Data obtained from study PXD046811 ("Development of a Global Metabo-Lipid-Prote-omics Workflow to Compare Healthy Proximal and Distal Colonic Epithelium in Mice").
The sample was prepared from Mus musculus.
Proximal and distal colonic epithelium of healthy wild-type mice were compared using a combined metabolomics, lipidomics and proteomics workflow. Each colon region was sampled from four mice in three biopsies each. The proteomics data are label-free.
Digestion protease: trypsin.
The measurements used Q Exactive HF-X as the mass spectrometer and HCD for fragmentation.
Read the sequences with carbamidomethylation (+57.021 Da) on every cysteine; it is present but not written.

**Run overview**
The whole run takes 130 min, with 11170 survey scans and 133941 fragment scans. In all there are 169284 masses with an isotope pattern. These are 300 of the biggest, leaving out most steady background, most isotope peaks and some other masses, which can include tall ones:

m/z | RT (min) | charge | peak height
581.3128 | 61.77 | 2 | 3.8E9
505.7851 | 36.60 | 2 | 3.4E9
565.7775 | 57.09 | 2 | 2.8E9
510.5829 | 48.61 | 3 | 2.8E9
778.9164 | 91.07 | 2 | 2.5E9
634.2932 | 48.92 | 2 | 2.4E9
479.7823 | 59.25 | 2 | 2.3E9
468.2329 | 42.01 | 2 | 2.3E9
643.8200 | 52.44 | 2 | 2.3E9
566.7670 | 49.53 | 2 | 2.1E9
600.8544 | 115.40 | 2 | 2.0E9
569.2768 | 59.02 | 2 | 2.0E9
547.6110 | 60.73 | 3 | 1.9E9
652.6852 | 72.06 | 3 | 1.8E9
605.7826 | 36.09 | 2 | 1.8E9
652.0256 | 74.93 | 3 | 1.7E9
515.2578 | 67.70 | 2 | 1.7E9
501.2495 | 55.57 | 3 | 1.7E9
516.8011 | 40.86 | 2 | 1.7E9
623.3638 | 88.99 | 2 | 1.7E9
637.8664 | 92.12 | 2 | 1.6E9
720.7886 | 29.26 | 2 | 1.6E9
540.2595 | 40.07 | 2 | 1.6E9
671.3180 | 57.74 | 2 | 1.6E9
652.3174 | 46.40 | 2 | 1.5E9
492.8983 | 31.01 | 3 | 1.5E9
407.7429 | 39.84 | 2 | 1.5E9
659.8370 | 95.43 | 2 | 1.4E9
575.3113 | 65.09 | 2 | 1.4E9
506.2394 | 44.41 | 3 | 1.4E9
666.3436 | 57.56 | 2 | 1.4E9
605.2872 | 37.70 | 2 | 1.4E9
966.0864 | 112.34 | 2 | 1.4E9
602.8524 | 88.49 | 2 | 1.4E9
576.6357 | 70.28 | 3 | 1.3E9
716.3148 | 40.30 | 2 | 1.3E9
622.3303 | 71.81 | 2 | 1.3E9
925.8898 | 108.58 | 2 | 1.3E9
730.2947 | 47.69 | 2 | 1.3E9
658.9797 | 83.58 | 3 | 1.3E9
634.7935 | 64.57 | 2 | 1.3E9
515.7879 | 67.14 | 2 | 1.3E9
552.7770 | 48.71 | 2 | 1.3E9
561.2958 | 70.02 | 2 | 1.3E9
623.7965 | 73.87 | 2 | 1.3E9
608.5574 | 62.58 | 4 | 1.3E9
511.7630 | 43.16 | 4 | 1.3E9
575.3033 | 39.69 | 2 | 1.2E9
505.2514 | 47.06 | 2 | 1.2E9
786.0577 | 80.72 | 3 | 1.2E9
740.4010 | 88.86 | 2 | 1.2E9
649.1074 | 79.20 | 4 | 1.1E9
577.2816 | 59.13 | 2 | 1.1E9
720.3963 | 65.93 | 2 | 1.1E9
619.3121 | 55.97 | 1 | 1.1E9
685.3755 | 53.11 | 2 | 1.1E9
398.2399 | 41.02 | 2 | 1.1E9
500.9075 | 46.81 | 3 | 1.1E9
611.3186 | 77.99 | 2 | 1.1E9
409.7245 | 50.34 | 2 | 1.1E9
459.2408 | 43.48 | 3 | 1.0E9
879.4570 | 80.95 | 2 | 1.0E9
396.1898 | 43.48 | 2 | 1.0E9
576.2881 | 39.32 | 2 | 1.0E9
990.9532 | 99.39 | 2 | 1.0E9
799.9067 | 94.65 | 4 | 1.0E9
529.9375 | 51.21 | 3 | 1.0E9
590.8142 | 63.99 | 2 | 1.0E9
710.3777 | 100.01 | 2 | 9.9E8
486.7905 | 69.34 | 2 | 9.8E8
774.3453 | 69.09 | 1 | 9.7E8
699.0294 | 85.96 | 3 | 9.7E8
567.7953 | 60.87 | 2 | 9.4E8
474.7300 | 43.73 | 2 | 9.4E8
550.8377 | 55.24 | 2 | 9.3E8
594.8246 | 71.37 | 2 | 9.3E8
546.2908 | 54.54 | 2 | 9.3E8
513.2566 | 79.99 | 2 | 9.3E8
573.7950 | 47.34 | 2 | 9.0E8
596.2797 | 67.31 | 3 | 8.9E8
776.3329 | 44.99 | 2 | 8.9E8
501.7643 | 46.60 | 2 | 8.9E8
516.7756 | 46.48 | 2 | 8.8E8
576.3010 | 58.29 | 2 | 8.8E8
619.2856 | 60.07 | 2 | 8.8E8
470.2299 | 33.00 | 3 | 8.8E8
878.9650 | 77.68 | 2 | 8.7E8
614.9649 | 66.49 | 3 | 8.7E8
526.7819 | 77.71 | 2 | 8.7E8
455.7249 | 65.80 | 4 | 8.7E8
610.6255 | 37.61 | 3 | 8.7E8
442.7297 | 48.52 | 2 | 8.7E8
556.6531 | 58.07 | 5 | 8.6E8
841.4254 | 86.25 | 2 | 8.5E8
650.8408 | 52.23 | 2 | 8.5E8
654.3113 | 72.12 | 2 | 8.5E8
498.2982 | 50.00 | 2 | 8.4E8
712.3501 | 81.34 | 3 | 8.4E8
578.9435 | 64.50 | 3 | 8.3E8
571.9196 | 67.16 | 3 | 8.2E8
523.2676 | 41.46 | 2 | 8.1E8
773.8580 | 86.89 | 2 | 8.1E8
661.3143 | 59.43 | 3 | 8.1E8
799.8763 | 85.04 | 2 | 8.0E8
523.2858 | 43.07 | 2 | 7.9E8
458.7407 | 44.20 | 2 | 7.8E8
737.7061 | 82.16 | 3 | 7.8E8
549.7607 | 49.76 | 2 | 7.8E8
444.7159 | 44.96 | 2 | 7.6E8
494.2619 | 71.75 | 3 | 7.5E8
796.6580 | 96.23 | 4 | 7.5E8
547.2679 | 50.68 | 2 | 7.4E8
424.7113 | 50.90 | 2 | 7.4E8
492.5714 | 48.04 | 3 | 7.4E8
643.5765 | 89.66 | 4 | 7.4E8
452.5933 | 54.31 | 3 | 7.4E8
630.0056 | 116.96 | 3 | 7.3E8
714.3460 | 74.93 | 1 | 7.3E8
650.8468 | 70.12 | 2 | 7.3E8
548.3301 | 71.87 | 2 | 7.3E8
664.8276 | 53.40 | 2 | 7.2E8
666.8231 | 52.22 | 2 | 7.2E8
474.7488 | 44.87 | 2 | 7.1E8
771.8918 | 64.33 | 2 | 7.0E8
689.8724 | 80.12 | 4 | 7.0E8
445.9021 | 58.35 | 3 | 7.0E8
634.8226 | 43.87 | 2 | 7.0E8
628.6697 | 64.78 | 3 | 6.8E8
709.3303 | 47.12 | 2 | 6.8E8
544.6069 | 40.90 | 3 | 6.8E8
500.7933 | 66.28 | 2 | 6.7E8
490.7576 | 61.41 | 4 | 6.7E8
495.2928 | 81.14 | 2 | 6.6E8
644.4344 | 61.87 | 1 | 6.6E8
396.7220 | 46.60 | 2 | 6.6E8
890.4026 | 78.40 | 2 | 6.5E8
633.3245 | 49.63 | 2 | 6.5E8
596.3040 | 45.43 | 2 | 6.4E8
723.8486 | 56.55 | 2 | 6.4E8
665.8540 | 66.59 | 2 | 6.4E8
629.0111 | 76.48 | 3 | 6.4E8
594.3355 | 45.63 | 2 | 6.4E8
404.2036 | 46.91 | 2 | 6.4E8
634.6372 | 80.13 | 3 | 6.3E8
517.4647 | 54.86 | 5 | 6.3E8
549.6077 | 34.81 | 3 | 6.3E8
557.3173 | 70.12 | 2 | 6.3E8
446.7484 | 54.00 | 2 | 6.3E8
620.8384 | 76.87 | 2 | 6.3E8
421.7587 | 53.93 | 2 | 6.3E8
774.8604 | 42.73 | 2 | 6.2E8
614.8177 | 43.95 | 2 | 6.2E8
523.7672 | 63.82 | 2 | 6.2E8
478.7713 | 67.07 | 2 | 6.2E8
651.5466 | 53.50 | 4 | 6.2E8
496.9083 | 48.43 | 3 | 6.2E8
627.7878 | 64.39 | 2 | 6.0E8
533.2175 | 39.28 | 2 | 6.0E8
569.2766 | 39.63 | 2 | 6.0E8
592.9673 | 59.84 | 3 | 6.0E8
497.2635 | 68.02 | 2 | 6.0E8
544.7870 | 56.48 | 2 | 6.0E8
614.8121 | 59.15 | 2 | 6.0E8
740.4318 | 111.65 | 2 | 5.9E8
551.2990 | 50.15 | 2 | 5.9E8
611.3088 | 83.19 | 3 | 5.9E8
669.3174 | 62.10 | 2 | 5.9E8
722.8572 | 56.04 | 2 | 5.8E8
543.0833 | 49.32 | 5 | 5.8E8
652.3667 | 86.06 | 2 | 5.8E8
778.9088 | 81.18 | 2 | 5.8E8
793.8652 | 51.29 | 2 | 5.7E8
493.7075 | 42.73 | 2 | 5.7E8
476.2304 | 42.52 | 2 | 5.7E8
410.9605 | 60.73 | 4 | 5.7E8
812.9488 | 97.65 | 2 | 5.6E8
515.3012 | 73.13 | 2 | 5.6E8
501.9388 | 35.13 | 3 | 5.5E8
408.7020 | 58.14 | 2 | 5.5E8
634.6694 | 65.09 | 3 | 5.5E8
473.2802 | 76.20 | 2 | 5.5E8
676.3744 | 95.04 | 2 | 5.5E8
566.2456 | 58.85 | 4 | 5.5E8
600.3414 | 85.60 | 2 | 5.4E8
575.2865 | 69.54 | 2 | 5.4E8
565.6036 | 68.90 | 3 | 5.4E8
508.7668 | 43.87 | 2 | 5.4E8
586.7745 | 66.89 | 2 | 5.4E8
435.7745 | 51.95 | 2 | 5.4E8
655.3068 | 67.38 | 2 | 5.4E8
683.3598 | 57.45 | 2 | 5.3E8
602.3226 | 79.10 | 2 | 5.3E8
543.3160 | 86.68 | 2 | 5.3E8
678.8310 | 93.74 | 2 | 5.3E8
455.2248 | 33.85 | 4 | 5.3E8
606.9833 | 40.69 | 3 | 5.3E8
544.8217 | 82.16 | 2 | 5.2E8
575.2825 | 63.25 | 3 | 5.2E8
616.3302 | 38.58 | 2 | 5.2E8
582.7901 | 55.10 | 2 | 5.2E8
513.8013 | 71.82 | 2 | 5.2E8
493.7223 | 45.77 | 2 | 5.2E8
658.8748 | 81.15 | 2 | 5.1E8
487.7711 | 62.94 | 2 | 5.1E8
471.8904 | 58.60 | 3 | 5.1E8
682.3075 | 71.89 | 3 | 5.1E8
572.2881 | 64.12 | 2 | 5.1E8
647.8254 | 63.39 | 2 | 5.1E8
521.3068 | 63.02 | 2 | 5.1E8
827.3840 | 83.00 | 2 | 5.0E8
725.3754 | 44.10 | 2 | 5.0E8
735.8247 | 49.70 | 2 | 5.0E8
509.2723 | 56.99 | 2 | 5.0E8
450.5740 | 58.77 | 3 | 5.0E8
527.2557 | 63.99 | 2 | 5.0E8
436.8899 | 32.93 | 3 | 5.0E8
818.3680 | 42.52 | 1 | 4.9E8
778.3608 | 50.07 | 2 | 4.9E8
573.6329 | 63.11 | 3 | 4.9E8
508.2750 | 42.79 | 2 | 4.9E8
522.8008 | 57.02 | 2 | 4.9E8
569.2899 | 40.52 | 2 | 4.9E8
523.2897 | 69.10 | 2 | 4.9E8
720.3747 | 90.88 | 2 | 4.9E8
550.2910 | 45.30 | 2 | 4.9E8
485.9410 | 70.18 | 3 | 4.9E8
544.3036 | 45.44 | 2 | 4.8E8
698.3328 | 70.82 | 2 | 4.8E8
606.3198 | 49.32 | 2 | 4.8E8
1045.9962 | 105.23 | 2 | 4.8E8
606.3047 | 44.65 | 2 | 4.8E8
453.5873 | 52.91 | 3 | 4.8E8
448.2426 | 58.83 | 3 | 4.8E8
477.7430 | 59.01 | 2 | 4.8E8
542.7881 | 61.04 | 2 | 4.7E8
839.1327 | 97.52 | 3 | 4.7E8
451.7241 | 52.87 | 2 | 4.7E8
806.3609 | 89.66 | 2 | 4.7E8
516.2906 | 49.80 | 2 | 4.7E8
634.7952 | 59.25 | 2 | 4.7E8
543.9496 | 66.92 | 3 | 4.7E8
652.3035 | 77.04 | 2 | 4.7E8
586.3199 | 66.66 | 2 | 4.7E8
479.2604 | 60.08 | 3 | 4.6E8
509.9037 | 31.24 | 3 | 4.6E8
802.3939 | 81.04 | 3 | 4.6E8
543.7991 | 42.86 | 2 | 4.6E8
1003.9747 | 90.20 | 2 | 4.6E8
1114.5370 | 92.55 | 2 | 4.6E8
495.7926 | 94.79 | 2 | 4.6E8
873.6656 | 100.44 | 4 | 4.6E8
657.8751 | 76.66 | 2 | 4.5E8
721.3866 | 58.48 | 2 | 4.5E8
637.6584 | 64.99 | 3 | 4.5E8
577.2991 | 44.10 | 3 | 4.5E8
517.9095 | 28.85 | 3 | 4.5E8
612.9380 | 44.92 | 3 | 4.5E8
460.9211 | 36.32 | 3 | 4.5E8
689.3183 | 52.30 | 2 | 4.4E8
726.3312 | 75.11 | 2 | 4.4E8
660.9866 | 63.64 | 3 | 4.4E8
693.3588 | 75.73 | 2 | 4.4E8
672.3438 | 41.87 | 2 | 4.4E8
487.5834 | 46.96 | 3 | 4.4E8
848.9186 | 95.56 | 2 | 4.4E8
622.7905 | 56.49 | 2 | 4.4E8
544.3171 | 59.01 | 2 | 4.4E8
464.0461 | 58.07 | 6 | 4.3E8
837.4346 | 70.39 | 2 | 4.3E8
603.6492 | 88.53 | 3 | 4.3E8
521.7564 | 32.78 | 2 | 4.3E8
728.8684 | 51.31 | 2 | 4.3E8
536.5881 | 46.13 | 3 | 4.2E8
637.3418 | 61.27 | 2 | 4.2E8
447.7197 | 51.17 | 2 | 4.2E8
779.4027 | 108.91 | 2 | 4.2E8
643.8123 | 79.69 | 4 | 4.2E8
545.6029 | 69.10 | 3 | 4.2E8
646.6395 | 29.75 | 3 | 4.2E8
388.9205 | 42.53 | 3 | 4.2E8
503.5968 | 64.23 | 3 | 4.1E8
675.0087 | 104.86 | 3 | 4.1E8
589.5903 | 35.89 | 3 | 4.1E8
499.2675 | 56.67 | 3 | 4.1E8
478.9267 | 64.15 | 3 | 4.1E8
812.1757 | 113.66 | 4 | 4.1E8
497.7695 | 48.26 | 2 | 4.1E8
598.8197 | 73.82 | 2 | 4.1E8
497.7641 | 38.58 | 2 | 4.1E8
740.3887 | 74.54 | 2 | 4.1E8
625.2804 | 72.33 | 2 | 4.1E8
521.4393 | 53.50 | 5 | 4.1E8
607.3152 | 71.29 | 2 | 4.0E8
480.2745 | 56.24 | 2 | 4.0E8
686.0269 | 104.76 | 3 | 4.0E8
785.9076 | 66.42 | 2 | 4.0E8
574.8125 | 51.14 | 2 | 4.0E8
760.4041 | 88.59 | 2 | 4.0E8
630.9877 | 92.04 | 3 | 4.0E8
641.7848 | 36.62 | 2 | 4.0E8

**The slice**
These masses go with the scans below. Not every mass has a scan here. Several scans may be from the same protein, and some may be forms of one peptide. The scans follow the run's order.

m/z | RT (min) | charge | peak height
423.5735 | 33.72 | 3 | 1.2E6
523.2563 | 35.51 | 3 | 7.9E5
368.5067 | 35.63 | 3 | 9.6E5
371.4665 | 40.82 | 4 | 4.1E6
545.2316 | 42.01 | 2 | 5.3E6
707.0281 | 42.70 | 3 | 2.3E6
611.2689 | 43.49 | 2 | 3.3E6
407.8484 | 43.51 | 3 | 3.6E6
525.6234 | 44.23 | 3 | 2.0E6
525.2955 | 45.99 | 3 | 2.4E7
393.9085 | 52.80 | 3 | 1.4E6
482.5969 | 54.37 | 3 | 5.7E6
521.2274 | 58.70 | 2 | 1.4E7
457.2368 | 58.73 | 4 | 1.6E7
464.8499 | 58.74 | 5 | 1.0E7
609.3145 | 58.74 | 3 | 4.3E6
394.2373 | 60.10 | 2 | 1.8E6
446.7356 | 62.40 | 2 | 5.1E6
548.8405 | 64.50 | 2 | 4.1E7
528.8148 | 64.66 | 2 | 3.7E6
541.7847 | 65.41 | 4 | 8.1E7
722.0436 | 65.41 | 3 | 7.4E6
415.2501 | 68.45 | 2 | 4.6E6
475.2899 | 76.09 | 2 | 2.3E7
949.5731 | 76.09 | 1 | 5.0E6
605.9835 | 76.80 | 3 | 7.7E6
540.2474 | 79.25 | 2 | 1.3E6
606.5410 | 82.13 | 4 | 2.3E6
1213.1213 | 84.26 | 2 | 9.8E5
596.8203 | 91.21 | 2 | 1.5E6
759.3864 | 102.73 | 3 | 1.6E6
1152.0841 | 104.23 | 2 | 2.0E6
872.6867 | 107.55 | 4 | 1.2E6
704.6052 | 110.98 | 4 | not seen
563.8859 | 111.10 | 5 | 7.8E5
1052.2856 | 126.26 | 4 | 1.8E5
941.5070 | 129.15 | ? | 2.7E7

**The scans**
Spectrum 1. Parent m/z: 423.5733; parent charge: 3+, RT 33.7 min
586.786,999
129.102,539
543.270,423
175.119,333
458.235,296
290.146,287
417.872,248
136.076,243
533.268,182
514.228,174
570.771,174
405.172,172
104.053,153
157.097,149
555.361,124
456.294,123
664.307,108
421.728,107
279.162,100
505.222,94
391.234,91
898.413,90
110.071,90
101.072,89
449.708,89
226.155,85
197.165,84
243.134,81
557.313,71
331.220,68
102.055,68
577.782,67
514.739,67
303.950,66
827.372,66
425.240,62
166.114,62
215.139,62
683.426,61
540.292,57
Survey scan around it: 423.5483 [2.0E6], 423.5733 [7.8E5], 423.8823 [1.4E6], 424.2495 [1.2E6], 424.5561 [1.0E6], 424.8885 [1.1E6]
Interpretation: SRVIVQQPGER, 90%
Explained peaks:
y(1) 175.119
y(4) 458.235
b(4) 456.294
b(5) 555.361
b(6) 683.426
immonium Q 101.072
immonium E 102.055

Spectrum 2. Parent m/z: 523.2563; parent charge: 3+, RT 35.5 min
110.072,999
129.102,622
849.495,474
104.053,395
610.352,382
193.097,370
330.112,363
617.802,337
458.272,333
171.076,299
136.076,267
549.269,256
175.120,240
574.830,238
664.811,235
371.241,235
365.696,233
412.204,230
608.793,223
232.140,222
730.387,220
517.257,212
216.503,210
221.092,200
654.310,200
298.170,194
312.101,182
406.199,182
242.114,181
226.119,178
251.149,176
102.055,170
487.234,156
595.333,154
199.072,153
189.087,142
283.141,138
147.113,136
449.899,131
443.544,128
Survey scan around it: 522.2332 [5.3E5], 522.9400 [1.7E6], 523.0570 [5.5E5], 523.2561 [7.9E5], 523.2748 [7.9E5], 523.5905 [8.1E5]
Interpretation: GYLHTNEGTHSPVR, 90%
Explained peaks:
y(1) 175.120
y(3) 371.241
y(4) 458.272
y(5) 595.333
y(5)++ 298.170
y(10)++ 549.269
y(11)++ 617.802
y(11)+++ 412.204
y(12)+++ 449.899
b(2) 221.092
y(11)-H2O++ 608.793
a(2) 193.097
precursor-H2O+++ 517.257
immonium E 102.055
immonium H 110.072
immonium Y 136.076

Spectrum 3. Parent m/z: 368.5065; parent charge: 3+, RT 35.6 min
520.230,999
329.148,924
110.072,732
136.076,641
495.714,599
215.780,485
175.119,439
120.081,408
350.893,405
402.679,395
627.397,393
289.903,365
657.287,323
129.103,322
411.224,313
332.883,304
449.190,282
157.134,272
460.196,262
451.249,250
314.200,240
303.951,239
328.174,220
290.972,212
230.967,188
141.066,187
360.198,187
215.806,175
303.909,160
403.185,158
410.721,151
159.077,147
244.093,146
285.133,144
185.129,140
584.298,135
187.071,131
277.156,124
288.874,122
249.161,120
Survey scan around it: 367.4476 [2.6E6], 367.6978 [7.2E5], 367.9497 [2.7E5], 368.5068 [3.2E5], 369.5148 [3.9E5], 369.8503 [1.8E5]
Interpretation: LADFHANCR, 99%
Explained peaks:
y(1) 175.119
y(3) 449.190
y(4) 520.230
y(5) 657.287
y(5)++ 329.148
y(6)++ 402.679
y(7)++ 460.196
y(8)++ 495.714
b(2) 185.129
a(2) 157.134
AD-CO internal 159.077
AD internal 187.071
FH internal 285.133
immonium H 110.072
immonium F 120.081

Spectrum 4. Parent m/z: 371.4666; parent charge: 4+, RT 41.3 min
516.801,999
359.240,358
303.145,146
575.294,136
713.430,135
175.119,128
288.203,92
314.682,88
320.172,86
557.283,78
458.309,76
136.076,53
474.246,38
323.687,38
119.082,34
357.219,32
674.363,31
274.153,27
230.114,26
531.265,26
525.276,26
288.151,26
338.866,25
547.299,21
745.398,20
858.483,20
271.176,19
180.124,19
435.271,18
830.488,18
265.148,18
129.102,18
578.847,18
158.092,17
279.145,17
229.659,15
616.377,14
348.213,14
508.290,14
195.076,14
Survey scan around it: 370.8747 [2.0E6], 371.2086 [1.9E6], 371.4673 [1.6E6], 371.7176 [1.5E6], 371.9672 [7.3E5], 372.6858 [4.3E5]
Interpretation: VISGHLEALQFLR, 85%
Explained peaks:
y(1) 175.119
y(2) 288.203
y(3) 435.271
b(4) 357.219
y(1)-NH3 158.092
y(2)-NH3 271.176
y(7)-H2O 858.483

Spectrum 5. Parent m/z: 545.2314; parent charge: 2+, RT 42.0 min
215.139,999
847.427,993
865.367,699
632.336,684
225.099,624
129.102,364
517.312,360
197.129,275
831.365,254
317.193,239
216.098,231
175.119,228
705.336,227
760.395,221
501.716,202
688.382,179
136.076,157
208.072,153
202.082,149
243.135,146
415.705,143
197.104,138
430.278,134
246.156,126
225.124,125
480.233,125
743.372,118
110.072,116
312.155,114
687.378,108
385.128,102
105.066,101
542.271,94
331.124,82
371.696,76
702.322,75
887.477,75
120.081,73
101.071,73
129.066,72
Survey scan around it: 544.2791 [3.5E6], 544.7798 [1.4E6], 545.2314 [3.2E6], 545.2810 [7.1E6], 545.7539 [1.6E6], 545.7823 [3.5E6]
Interpretation: SHCYGYFR, 99%
Explained peaks:
y(1) 175.119
y(4) 542.271
y(5) 705.336
y(6) 865.367
y(7)++ 501.716
b(2) 225.099
b(3) 385.128
a(2) 197.104
immonium H 110.072
immonium F 120.081
immonium Y 136.076

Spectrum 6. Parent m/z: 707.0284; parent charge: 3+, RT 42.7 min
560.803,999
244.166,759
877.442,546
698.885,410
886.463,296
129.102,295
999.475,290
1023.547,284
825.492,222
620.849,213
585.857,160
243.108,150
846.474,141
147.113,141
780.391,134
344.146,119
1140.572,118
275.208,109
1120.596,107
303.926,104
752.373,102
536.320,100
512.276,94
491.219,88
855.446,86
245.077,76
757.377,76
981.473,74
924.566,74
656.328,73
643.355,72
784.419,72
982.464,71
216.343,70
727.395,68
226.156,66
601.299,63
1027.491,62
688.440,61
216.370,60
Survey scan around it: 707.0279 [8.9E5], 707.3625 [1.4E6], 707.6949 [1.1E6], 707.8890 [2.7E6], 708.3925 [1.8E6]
Interpretation: NQTKEPETAPPAAGPVATDPK, 90%
Explained peaks:
y(1) 147.113
y(2) 244.166
y(7) 727.395
y(8) 784.419
y(11) 1023.547
y(11)++ 512.276
y(12) 1120.596
y(12)++ 560.803
b(2) 243.108
b(5) 601.299
b(9) 999.475
y(1)-H2O 129.102
y(2)-H2O 226.156
Likely interfering peptide: EDVFVHQTAIKK (2+), giving b(2) 245.077, y(2) 275.208, b(3) 344.146, y(6) 688.440, y(7) 825.492, y(8) 924.566, b(10) 1140.572

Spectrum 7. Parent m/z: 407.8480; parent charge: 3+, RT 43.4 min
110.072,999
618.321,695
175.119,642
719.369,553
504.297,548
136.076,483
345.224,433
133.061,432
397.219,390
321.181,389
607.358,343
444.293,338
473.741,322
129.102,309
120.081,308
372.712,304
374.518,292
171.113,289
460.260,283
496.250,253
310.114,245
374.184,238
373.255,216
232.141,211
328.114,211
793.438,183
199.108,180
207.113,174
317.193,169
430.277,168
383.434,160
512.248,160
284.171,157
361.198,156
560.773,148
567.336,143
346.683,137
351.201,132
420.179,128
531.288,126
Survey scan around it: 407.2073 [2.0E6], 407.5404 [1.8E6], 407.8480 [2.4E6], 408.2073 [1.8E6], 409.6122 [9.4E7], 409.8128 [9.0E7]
Interpretation: DCSDHYVLGR, 99%
Explained peaks:
y(1) 175.119
y(2) 232.141
y(3) 345.224
y(4) 444.293
y(5) 607.358
y(6)++ 372.712
y(8)++ 473.741
immonium H 110.072
immonium Y 136.076
Likely interfering peptide: VPDDPEHLAAR (3+), giving y(3) 317.193, y(4) 430.277, y(5) 567.336, y(7) 793.438

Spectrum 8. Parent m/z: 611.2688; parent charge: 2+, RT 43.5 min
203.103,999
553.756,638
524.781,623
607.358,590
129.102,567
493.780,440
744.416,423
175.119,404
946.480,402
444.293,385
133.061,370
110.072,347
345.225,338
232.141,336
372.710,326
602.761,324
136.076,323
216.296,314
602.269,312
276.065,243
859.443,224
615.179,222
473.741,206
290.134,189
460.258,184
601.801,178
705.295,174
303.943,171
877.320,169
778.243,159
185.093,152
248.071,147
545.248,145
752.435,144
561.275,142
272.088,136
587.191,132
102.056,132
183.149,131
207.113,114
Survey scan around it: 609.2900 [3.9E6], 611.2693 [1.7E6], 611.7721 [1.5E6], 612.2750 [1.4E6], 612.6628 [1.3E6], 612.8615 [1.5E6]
The same neutral mass as scan 7, in a different charge state and at about the same time. Shared peaks include that scan's y(1), y(2), y(3), y(4), y(5), y(6)++ and y(8)++.
Interpretation: DCSDHYVLGR, 99%
Explained peaks:
y(1) 175.119
y(2) 232.141
y(3) 345.225
y(4) 444.293
y(5) 607.358
y(6) 744.416
y(6)++ 372.710
y(7) 859.443
y(8) 946.480
y(8)++ 473.741
y(9)++ 553.756
b(2) 276.065
b(5) 615.179
b(6) 778.243
b(7) 877.320
y(9)-NH3++ 545.248
a(2) 248.071
a(5) 587.191
precursor-H2O++ 602.269
precursor-NH3++ 602.761
immonium H 110.072
immonium Y 136.076

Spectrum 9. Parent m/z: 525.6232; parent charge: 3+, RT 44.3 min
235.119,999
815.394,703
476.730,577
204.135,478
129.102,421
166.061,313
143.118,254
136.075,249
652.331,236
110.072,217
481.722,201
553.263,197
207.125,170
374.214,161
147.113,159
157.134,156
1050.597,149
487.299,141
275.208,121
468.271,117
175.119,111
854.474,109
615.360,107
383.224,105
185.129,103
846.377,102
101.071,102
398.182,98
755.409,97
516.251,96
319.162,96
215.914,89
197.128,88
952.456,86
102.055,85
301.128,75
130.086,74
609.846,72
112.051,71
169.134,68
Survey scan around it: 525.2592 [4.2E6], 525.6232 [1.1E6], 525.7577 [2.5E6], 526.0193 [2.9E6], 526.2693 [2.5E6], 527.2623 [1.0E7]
Interpretation: LAGDPAPVVN(+0.98)DIHKK, 90%
Explained peaks:
y(1) 147.113
y(2) 275.208
y(6) 755.409
y(7) 854.474
y(9) 1050.597
y(11)++ 609.846
b(2) 185.129
y(1)-H2O 129.102
y(1)-NH3 130.086
y(8)-H2O++ 468.271
a(2) 157.134
immonium H 110.072

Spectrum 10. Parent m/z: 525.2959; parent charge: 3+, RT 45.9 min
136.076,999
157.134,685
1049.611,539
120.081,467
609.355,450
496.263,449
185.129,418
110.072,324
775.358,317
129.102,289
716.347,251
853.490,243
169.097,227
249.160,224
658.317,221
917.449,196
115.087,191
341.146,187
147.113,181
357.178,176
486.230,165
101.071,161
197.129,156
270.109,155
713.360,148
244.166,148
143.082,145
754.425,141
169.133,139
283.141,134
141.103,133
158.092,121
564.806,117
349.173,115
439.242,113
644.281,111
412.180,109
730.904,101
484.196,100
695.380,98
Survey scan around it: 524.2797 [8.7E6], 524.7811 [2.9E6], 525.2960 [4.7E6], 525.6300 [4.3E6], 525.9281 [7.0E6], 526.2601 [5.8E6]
Against scan 9, the neutral mass is about 0.98 Da lighter. Shared peaks include scan 9's b(2) and y(1). Shifted by that mass, divided by the ion's charge: that scan's y(6) to 754.425, y(7) to 853.490, y(9) to 1049.611, y(11)++ to 609.355.
Interpretation: LAGDPAPVVNDIHKK, 99%
Explained peaks:
y(1) 147.113
y(6) 754.425
y(7) 853.490
y(9) 1049.611
y(11)++ 609.355
y(13)++ 695.380
y(14)++ 730.904
b(2) 185.129
b(4) 357.178
y(1)-H2O 129.102
a(2) 157.134
GDP internal 270.109
AGDP internal 341.146
immonium H 110.072

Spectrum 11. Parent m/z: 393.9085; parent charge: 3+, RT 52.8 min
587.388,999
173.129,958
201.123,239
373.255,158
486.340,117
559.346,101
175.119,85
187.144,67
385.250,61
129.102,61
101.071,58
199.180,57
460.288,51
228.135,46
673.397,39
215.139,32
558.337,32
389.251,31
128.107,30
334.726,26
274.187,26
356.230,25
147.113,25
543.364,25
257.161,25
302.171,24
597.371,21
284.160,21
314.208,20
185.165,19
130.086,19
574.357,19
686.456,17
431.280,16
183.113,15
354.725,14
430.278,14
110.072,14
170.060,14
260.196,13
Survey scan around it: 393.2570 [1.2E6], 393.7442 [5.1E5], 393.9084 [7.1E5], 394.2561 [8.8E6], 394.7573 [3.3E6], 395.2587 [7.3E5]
Interpretation: VHKDDLVLLK, 90%
Explained peaks:
y(1) 147.113
y(2) 260.196
y(3)++ 187.144
y(1)-H2O 129.102
y(1)-NH3 130.086
immonium H 110.072
Likely interfering peptide: TVTIVVR (2+), giving y(1) 175.119, b(2) 201.123, y(2) 274.187, b(3) 302.171, y(3) 373.255, y(4) 486.340, y(5) 587.388, y(6) 686.456

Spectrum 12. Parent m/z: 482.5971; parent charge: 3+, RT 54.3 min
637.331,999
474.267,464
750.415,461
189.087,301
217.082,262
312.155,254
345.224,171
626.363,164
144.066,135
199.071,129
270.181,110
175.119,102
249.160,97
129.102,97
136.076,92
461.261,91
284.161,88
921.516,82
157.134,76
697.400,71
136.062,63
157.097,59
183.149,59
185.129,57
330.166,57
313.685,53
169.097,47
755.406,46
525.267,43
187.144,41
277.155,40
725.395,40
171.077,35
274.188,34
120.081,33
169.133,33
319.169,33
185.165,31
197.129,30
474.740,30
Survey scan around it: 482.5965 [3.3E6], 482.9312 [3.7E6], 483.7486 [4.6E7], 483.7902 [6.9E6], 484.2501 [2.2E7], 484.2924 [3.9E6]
Relative to scan 10, the neutral mass is about 128.10 Da lighter. Recurring here: that scan's b(2). Shifted by that mass: scan 10's y(7) to 725.395 (y(6) here), y(9) to 921.516 (y(8) here).
Interpretation: LAGDPAPVVNDIHK, 60%
Explained peaks:
y(6) 725.395
y(8) 921.516
y(8)++ 461.261
b(2) 185.129
b(6) 525.267
y(1)-H2O 129.102
a(2) 157.134

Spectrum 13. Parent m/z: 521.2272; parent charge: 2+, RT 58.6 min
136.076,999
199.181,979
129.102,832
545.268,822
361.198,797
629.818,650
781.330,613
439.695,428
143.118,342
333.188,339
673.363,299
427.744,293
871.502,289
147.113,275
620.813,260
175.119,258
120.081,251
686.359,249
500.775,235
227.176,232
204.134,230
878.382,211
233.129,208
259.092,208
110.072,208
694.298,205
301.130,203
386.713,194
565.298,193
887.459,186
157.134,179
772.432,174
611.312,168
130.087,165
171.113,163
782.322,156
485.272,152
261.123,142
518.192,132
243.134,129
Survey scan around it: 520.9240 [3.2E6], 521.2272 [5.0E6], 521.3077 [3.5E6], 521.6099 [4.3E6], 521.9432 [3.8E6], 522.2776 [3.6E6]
Interpretation: YPSSMDWR, 99%
Explained peaks:
y(1) 175.119
y(2) 361.198
y(5) 694.298
y(6) 781.330
y(7) 878.382
y(7)++ 439.695
b(2) 261.123
a(2) 233.129
PSSMD internal 518.192
immonium Y 136.076

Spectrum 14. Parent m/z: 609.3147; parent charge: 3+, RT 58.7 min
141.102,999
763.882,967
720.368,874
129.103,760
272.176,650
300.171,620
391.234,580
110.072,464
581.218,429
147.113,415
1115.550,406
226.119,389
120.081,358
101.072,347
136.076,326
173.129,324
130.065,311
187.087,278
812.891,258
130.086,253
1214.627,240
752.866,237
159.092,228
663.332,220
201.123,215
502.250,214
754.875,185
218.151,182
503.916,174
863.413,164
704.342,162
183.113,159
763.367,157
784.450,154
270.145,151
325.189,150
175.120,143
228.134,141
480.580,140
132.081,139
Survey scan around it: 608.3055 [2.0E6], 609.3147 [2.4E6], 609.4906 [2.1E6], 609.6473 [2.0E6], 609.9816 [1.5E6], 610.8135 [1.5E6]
Interpretation: LWSPQVSEDGKAHPFK, 90%
Explained peaks:
y(1) 147.113
y(3) 391.234
y(7) 784.450
y(10) 1115.550
y(11) 1214.627
y(13)++ 720.368
y(13)+++ 480.580
y(14)++ 763.882
b(2) 300.171
y(1)-H2O 129.103
y(1)-NH3 130.086
y(12)-NH3++ 663.332
y(14)-H2O++ 754.875
a(2) 272.176
PQ internal 226.119
QV internal 228.134
PQV internal 325.189
immonium Q 101.072
immonium H 110.072
immonium F 120.081
immonium W 159.092

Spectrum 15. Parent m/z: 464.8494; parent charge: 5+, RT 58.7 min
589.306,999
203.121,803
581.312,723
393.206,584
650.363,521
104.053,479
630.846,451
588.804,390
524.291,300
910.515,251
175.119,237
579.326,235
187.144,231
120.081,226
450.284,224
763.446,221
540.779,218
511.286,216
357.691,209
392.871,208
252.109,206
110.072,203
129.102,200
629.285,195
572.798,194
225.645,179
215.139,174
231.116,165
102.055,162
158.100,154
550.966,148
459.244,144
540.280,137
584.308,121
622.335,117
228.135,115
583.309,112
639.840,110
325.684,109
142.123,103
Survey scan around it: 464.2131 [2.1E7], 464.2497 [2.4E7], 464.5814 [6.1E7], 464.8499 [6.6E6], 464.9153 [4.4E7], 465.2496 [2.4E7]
Interpretation: INLEAEPQEFKPIGTAHNRR, 60%
Explained peaks:
y(1) 175.119
y(9)++ 511.286
y(14)+++ 550.966
b(2) 228.135
immonium E 102.055
immonium H 110.072
immonium F 120.081
Likely interfering peptide: MVNHFIAEFKR (3+), giving b(2) 231.116, y(3) 450.284, y(4) 579.326, b(5) 629.285, y(5) 650.363, y(6) 763.446, y(7) 910.515

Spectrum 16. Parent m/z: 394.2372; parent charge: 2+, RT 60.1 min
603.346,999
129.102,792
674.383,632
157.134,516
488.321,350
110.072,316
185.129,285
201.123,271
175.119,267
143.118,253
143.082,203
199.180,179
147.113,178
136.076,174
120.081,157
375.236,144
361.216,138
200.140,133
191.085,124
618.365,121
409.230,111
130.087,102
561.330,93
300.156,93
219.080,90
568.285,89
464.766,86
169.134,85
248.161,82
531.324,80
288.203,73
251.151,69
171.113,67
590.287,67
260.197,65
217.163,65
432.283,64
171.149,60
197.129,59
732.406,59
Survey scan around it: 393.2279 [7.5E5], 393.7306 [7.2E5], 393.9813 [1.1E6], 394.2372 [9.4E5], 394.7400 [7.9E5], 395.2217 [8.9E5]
Interpretation: LADLSLR, 95%
Explained peaks:
y(1) 175.119
y(2) 288.203
y(3) 375.236
y(4) 488.321
y(5) 603.346
y(6) 674.383
b(2) 185.129
b(3) 300.156
a(2) 157.134
LS internal 201.123

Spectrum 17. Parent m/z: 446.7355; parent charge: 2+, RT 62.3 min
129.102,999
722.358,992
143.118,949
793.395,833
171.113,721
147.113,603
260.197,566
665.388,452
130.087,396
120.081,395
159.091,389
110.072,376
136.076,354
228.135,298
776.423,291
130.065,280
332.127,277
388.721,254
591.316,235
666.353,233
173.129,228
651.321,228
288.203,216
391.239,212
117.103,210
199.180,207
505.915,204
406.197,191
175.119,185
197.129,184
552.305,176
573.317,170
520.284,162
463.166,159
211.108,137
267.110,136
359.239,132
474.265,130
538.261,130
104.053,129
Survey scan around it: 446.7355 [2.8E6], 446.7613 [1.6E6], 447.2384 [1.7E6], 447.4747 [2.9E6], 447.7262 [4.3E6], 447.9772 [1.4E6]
Interpretation: VAAMEMLK, 99%
Explained peaks:
y(1) 147.113
y(2) 260.197
y(3) 391.239
y(4) 520.284
y(5) 651.321
y(6) 722.358
y(7) 793.395
b(2) 171.113
y(1)-H2O 129.102
y(1)-NH3 130.087
a(2) 143.118
AME internal 332.127
AMEM internal 463.166
immonium M 104.053

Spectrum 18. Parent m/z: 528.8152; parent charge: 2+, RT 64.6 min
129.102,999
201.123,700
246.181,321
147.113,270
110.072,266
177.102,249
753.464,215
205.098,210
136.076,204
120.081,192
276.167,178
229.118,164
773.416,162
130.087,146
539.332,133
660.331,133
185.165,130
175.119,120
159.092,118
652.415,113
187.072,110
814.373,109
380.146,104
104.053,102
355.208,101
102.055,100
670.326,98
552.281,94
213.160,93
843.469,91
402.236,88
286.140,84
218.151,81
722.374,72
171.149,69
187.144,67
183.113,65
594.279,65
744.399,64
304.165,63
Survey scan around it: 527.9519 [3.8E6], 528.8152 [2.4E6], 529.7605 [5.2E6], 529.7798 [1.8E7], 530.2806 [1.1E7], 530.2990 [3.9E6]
Interpretation: GFVTIAIHAK, 99%
Explained peaks:
y(1) 147.113
y(2) 218.151
y(3) 355.208
y(5) 539.332
y(6) 652.415
y(7) 753.464
b(2) 205.098
b(3) 304.165
y(1)-H2O 129.102
y(1)-NH3 130.087
y(2)-NH3 201.123
a(2) 177.102
immonium H 110.072
immonium F 120.081

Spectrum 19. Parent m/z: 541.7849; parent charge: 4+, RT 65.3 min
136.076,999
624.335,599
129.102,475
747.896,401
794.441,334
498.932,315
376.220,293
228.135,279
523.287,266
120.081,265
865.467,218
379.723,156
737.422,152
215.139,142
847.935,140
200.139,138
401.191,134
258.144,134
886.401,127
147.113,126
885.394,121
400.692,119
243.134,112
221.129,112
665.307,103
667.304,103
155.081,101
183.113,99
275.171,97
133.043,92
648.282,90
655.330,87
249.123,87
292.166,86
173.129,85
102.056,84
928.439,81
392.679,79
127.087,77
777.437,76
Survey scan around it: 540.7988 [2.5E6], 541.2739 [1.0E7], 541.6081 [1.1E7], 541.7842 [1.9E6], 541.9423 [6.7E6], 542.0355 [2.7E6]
Interpretation: INLEAEPQEFKPIGTAHNR, 90%
Explained peaks:
y(6) 655.330
y(8) 865.467
y(13)++ 747.896
y(13)+++ 498.932
y(15)++ 847.935
b(2) 228.135
b(5)-H2O 523.287
a(2) 200.139
immonium E 102.056
immonium F 120.081

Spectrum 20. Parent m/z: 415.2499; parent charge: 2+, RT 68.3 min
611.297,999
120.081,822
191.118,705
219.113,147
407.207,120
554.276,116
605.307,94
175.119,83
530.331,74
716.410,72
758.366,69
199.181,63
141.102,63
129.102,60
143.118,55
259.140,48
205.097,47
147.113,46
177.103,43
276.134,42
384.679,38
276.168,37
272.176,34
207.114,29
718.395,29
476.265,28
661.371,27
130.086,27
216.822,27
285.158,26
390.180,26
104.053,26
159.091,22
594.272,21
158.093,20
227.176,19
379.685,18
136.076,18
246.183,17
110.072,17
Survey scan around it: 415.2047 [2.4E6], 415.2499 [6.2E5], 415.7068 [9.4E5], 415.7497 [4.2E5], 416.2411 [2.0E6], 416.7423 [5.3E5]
Interpretation: LWNGLVK, 80%
Explained peaks:
y(1) 147.113
y(2) 246.183
y(5) 530.331
y(6) 716.410
y(1)-H2O 129.102
y(1)-NH3 130.086
a(2) 272.176
immonium W 159.091
Likely interfering peptide: AFGFMTR (2+), giving y(1) 175.119, b(2) 219.113, b(3) 276.134, y(2) 276.168, y(3) 407.207, y(4) 554.276, y(5) 611.297, y(6) 758.366

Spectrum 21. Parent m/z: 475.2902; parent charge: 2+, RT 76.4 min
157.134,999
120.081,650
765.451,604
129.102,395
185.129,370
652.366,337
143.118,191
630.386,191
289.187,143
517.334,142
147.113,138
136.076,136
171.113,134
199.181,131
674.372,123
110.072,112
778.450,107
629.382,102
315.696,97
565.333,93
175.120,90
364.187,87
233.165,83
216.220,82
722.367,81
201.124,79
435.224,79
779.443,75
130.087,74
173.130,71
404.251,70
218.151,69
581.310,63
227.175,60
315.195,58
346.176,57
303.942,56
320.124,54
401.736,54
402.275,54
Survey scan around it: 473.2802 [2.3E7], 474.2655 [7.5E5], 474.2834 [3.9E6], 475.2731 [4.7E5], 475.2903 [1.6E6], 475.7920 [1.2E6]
Interpretation: AILSYLAAK, 99%
Explained peaks:
y(1) 147.113
y(2) 218.151
y(3) 289.187
y(4) 402.275
y(5) 565.333
y(6) 652.366
y(7) 765.451
b(2) 185.129
y(1)-H2O 129.102
y(1)-NH3 130.087
y(2)-NH3 201.124
a(2) 157.134
IL-CO internal 199.181
IL internal 227.175
LSY-H2O internal 346.176
LSY internal 364.187
SYLA internal 435.224
immonium Y 136.076

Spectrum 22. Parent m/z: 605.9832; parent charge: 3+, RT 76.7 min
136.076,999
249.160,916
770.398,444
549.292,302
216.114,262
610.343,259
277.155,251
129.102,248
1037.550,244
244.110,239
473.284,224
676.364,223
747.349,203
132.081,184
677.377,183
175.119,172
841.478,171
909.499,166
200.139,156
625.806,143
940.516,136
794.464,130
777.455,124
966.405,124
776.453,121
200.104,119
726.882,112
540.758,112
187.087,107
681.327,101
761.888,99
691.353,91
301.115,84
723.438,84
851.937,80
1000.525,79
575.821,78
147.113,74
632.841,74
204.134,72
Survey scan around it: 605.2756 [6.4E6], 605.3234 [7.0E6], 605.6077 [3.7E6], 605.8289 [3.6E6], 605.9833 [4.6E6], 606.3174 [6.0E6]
Interpretation: LYSTSNIQDALHGQLR, 99%
Explained peaks:
y(1) 175.119
y(4) 473.284
y(5) 610.343
y(7) 794.464
y(8) 909.499
y(9) 1037.550
y(10)++ 575.821
y(11)++ 632.841
y(12)++ 676.364
y(13)++ 726.882
y(14)++ 770.398
y(15)++ 851.937
b(2) 277.155
y(14)-NH3++ 761.888
a(2) 249.160
immonium Y 136.076

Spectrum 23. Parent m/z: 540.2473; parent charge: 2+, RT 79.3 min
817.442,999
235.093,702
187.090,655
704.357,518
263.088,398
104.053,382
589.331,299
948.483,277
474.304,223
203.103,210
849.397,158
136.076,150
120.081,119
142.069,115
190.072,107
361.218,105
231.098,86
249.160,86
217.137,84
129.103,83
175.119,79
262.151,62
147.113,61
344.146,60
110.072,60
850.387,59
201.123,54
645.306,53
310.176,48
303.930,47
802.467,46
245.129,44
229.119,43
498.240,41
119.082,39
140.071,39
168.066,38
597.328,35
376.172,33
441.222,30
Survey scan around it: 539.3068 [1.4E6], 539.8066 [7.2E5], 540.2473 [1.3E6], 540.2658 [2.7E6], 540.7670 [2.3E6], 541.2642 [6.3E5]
Interpretation: TEGFFGMYK, 99%
Explained peaks:
y(1) 147.113
y(2) 310.176
y(4) 498.240
y(5) 645.306
y(7) 849.397
b(2) 231.098
y(1)-H2O 129.103
a(2) 203.103
immonium M 104.053
immonium F 120.081
immonium Y 136.076
Likely interfering peptide: MMLDDIVSR (2+), giving y(1) 175.119, y(2) 262.151, b(2) 263.088, y(3) 361.218, b(3) 376.172, y(4) 474.304, y(5) 589.331, y(6) 704.357, y(7) 817.442, y(8) 948.483

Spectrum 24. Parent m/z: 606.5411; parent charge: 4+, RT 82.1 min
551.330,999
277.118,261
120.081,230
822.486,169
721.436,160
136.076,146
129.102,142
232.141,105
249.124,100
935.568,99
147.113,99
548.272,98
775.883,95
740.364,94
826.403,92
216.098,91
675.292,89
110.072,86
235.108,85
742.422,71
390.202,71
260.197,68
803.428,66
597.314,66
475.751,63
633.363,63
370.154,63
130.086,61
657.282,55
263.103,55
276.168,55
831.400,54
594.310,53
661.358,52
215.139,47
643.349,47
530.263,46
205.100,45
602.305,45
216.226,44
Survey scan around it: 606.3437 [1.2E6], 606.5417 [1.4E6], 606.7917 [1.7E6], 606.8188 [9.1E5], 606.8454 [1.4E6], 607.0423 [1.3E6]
Interpretation: TMHFGTPTAYEKECFTYVLK, 90%
Explained peaks:
y(1) 147.113
y(2) 260.197
y(8)++ 530.263
y(9)++ 594.310
y(11)++ 740.364
y(12)++ 775.883
y(13)++ 826.403
b(3) 370.154
b(6) 675.292
y(1)-H2O 129.102
y(1)-NH3 130.086
b(6)-H2O 657.282
a(2) 205.100
immonium H 110.072
immonium F 120.081
immonium Y 136.076

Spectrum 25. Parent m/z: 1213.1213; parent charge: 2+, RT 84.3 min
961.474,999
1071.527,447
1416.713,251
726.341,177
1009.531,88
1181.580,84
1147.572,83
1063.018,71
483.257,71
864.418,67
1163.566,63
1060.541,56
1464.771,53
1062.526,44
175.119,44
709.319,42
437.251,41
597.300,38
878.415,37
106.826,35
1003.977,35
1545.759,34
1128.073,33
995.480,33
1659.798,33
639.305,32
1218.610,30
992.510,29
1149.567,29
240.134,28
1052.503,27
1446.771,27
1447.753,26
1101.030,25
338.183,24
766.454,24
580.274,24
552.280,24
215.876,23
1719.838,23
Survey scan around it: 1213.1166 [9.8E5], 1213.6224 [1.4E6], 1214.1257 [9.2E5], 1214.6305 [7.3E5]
Interpretation: GLIPGSLQNEPTASVPPQSDVYR, 99%
Explained peaks:
y(1) 175.119
y(2) 338.183
y(3) 437.251
y(4) 552.280
y(5) 639.305
y(7) 864.418
y(8) 961.474
y(9) 1060.541
y(10) 1147.572
y(11) 1218.610
y(13) 1416.713
y(14) 1545.759
y(15) 1659.798
y(20)++ 1071.527
y(21)++ 1128.073
b(10) 1009.531
b(15) 1464.771
y(20)-H2O++ 1062.526
y(20)-NH3++ 1063.018
b(10)-NH3 992.510
b(15)-H2O 1446.771
b(15)-NH3 1447.753
PGSLQ internal 483.257
PGSLQN internal 597.300

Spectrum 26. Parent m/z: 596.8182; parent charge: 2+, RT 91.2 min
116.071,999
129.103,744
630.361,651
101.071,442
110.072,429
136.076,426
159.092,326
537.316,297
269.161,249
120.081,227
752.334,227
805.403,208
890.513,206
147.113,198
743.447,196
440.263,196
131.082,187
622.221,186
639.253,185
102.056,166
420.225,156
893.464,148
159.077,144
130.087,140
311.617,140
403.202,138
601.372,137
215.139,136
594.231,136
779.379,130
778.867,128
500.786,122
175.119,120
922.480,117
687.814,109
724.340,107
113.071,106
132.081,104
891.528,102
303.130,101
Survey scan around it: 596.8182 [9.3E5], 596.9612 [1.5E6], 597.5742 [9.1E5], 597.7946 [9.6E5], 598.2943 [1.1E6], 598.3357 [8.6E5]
Interpretation: SSQFLPLWSK, 90%
Explained peaks:
y(1) 147.113
y(3) 420.225
y(5) 630.361
y(6) 743.447
y(7) 890.513
b(3) 303.130
y(1)-H2O 129.103
y(1)-NH3 130.087
y(3)-NH3 403.202
y(8)-H2O++ 500.786
immonium Q 101.071
immonium F 120.081
immonium W 159.092

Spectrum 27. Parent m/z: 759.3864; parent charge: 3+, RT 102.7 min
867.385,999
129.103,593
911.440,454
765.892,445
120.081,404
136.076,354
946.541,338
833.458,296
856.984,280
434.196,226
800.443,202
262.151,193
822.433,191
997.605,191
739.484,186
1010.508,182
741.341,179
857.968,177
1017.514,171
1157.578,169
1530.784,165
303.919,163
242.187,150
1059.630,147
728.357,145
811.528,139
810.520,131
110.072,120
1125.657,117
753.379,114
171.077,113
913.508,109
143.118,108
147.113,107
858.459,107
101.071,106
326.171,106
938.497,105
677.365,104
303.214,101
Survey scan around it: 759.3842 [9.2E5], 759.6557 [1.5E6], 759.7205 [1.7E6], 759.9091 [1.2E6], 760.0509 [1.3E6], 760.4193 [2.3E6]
Interpretation: QSGSTTALPLYFVGLYCDRK, 90%
Explained peaks:
y(1) 147.113
y(2) 303.214
y(5) 741.341
y(7) 911.440
y(8) 1010.508
y(9) 1157.578
y(12) 1530.784
y(12)++ 765.892
y(13)++ 822.433
y(1)-H2O 129.103
b(8)-H2O 728.357
b(10)-H2O 938.497
a(1) 101.071
precursor-H2O+++ 753.379
PLYFVG internal 677.365
immonium F 120.081
immonium Y 136.076

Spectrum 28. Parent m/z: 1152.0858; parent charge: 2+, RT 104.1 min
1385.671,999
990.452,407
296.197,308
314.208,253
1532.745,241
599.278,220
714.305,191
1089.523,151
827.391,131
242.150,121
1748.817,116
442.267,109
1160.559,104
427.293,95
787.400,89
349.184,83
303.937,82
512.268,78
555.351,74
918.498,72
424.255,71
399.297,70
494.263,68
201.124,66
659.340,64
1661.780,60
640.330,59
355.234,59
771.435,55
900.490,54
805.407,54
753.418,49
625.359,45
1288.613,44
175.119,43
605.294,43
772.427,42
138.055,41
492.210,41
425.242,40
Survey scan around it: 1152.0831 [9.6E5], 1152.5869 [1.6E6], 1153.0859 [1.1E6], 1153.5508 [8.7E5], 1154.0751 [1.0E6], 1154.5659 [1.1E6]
Interpretation: ISLLQSEFPQAVYIDSYSSR, 99%
Explained peaks:
y(1) 175.119
y(3) 349.184
y(5) 599.278
y(6) 714.305
y(7) 827.391
y(8) 990.452
y(9) 1089.523
y(10) 1160.559
y(11) 1288.613
y(12) 1385.671
y(13) 1532.745
y(14) 1661.780
y(15) 1748.817
b(2) 201.124
b(3) 314.208
b(4) 427.293
b(5) 555.351
b(8) 918.498
b(3)-H2O 296.197
b(6)-NH3 625.359
b(7)-H2O 753.418
b(8)-H2O 900.490
a(4) 399.297
LQ internal 242.150
LLQ internal 355.234
SLLQ internal 442.267
QSEF internal 492.210

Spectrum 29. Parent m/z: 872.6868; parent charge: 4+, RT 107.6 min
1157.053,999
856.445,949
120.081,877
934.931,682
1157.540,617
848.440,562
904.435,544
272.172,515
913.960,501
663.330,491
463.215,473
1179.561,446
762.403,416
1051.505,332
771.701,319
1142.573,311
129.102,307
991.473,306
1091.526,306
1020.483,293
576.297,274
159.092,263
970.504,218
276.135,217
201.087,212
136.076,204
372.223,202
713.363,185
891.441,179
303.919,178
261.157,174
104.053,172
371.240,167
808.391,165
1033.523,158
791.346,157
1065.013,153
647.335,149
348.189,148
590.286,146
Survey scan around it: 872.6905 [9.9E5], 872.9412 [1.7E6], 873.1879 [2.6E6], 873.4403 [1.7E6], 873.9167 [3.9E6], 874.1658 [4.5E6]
Interpretation: TIGTKPVAHIDQFTADMLGSAELAEEVSLN(+0.98)GSGK, 90%
Explained peaks:
y(4) 348.189
y(5) 463.215
y(6) 576.297
y(7) 663.330
y(8) 762.403
y(9) 891.441
y(10) 1020.483
y(11) 1091.526
b(16)++ 848.440
b(17)++ 913.960
b(18)++ 970.504
b(18)+++ 647.335
b(22)++ 1142.573
y(1)-H2O 129.102
b(20)-H2O++ 1033.523
immonium M 104.053
immonium F 120.081

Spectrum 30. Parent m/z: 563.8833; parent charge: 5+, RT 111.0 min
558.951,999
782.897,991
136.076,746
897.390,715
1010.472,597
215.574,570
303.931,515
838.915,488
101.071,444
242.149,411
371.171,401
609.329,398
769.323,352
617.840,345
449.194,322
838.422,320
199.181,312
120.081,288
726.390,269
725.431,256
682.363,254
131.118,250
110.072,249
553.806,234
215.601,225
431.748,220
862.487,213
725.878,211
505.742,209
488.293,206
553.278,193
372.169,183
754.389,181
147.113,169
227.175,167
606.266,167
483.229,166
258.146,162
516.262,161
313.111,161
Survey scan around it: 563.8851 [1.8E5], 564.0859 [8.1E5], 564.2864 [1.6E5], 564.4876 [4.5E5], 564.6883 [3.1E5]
Interpretation: SFHSFYQLLQGGSEQMLHSLHLQK, 90%
Explained peaks:
y(1) 147.113
y(6) 725.431
y(7) 862.487
y(7)++ 431.748
y(8)++ 488.293
y(9)++ 553.806
y(10)++ 617.840
y(11)++ 682.363
y(12)++ 725.878
y(13)++ 754.389
y(14)++ 782.897
b(3) 372.169
b(5) 606.266
b(6) 769.323
b(7) 897.390
b(7)++ 449.194
b(8) 1010.472
b(8)++ 505.742
y(2)-NH3 258.146
y(10)-NH3++ 609.329
y(15)-NH3++ 838.422
b(9)-H2O++ 553.278
LL-CO internal 199.181
LL internal 227.175
QL internal 242.149
immonium Q 101.071
immonium H 110.072
immonium F 120.081
immonium Y 136.076

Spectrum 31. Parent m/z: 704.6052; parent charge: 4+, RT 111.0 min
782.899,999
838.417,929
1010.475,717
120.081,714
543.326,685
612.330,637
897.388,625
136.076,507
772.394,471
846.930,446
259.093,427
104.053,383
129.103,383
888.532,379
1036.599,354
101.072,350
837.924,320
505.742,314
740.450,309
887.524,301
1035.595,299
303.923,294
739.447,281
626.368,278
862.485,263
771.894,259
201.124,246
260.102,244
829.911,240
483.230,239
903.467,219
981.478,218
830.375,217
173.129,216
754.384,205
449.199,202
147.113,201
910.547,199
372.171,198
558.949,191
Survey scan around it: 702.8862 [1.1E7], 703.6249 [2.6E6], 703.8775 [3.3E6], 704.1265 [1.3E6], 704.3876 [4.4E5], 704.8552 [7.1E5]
Same neutral mass as scan 30, at another charge and at about the same time. Recurring here: that scan's b(7), b(7)++, b(8), b(8)++, y(1), y(7), y(13)++ and y(14)++.
Interpretation: SFHSFYQLLQGGSEQMLHSLHLQK, 90%
Explained peaks:
y(1) 147.113
y(7) 862.485
y(13)++ 754.384
y(14)++ 782.899
y(15)++ 846.930
y(16)++ 903.467
b(3) 372.171
b(7) 897.388
b(7)++ 449.199
b(8) 1010.475
b(8)++ 505.742
y(1)-H2O 129.103
y(15)-H2O++ 837.924
y(15)-NH3++ 838.417
SL-CO internal 173.129
SL internal 201.124
immonium Q 101.072
immonium M 104.053
immonium F 120.081
immonium Y 136.076

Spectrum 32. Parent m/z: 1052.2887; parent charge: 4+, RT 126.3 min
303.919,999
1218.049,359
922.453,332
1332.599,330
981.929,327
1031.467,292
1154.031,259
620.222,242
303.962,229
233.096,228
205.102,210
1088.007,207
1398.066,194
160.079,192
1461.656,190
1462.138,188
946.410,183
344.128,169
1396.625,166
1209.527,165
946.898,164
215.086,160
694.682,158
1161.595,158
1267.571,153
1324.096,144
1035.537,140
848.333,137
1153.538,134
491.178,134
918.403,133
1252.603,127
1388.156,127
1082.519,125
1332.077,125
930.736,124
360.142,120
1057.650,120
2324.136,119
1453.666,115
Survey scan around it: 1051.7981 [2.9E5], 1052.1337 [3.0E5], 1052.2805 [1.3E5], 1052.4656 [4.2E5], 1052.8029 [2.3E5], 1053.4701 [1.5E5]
Interpretation: unidentified

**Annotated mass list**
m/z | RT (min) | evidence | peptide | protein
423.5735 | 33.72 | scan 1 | SRVIVQQPGER | Myo1d
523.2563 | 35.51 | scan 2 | GYLHTNEGTHSPVR | Slc25a35
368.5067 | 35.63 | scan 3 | LADFHANCR | Gfra2
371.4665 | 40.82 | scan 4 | VISGHLEALQFLR | Mcat
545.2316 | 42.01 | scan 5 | SHCYGYFR | Reg4
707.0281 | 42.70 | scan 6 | NQTKEPETAPPAAGPVATDPK | UPF0235 protein C15orf40 homolog (Q9CRC3)
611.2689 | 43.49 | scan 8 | DCSDHYVLGR | Fgl2
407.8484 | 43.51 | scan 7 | DCSDHYVLGR | Fgl2
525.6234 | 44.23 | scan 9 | LAGDPAPVVN(+0.98)DIHKK | Dag1
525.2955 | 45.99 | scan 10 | LAGDPAPVVNDIHKK | Dag1
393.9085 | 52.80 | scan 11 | VHKDDLVLLK | Stx17
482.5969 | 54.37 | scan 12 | LAGDPAPVVNDIHK (uncertain) | Dag1, if the peptide is right
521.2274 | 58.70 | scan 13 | YPSSMDWR | Ctsh
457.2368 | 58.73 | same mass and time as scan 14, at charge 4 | LWSPQVSEDGKAHPFK | Pdlim3
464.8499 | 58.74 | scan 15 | INLEAEPQEFKPIGTAHNRR (uncertain) | Pdlim3, if the peptide is right
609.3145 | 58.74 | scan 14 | LWSPQVSEDGKAHPFK | Pdlim3
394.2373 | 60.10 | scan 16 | LADLSLR | Washc3
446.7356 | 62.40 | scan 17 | VAAMEMLK | Myo1d
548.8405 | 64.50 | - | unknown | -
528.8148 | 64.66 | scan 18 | GFVTIAIHAK | UPF0235 protein C15orf40 homolog (Q9CRC3)
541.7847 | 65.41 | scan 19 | INLEAEPQEFKPIGTAHNR | Pdlim3
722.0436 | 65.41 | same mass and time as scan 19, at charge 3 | INLEAEPQEFKPIGTAHNR | Pdlim3
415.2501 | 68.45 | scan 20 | LWNGLVK (uncertain) | -
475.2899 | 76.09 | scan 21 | AILSYLAAK | Gsta4
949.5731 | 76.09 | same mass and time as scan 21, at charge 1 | AILSYLAAK | Gsta4
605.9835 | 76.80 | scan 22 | LYSTSNIQDALHGQLR | Pdlim3
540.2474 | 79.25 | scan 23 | TEGFFGMYK | Slc25a35
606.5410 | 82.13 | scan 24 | TMHFGTPTAYEKECFTYVLK | Xpnpep1
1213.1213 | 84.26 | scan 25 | GLIPGSLQNEPTASVPPQSDVYR | Pdlim3
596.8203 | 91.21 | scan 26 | SSQFLPLWSK | Keap1
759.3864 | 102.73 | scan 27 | QSGSTTALPLYFVGLYCDRK | Mrpl44
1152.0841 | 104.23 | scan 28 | ISLLQSEFPQAVYIDSYSSR | Ndufaf3
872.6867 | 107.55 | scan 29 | TIGTKPVAHIDQFTADMLGSAELAEEVSLN(+0.98)GSGK | Cct4
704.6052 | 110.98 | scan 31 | SFHSFYQLLQGGSEQMLHSLHLQK | Myo1d
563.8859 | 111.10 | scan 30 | SFHSFYQLLQGGSEQMLHSLHLQK | Myo1d
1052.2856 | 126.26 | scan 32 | unknown | -
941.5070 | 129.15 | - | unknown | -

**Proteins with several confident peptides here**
- Scans 1, 17, 30 and 31: 3 peptides of Unconventional myosin-Id (Myo1d, Q5SYD0). These scans cover residues 189-223 and 804-811 of its 1006 residues.
- Scans 2 and 23: 2 peptides of Solute carrier family 25 member 35 (Slc25a35, Q5SWT3). These scans cover residues 91-104 and 260-268 of its 300 residues.
- Scans 6 and 18: 2 peptides of UPF0235 protein C15orf40 homolog (Q9CRC3). These scans cover residues 13-43 of its 126 residues.
- Scans 14, 19, 22 and 25: 4 peptides of PDZ and LIM domain protein 3 (Pdlim3, O70209). These scans cover residues 87-121 and 149-187 of its 316 residues. Scan 15 may belong here too.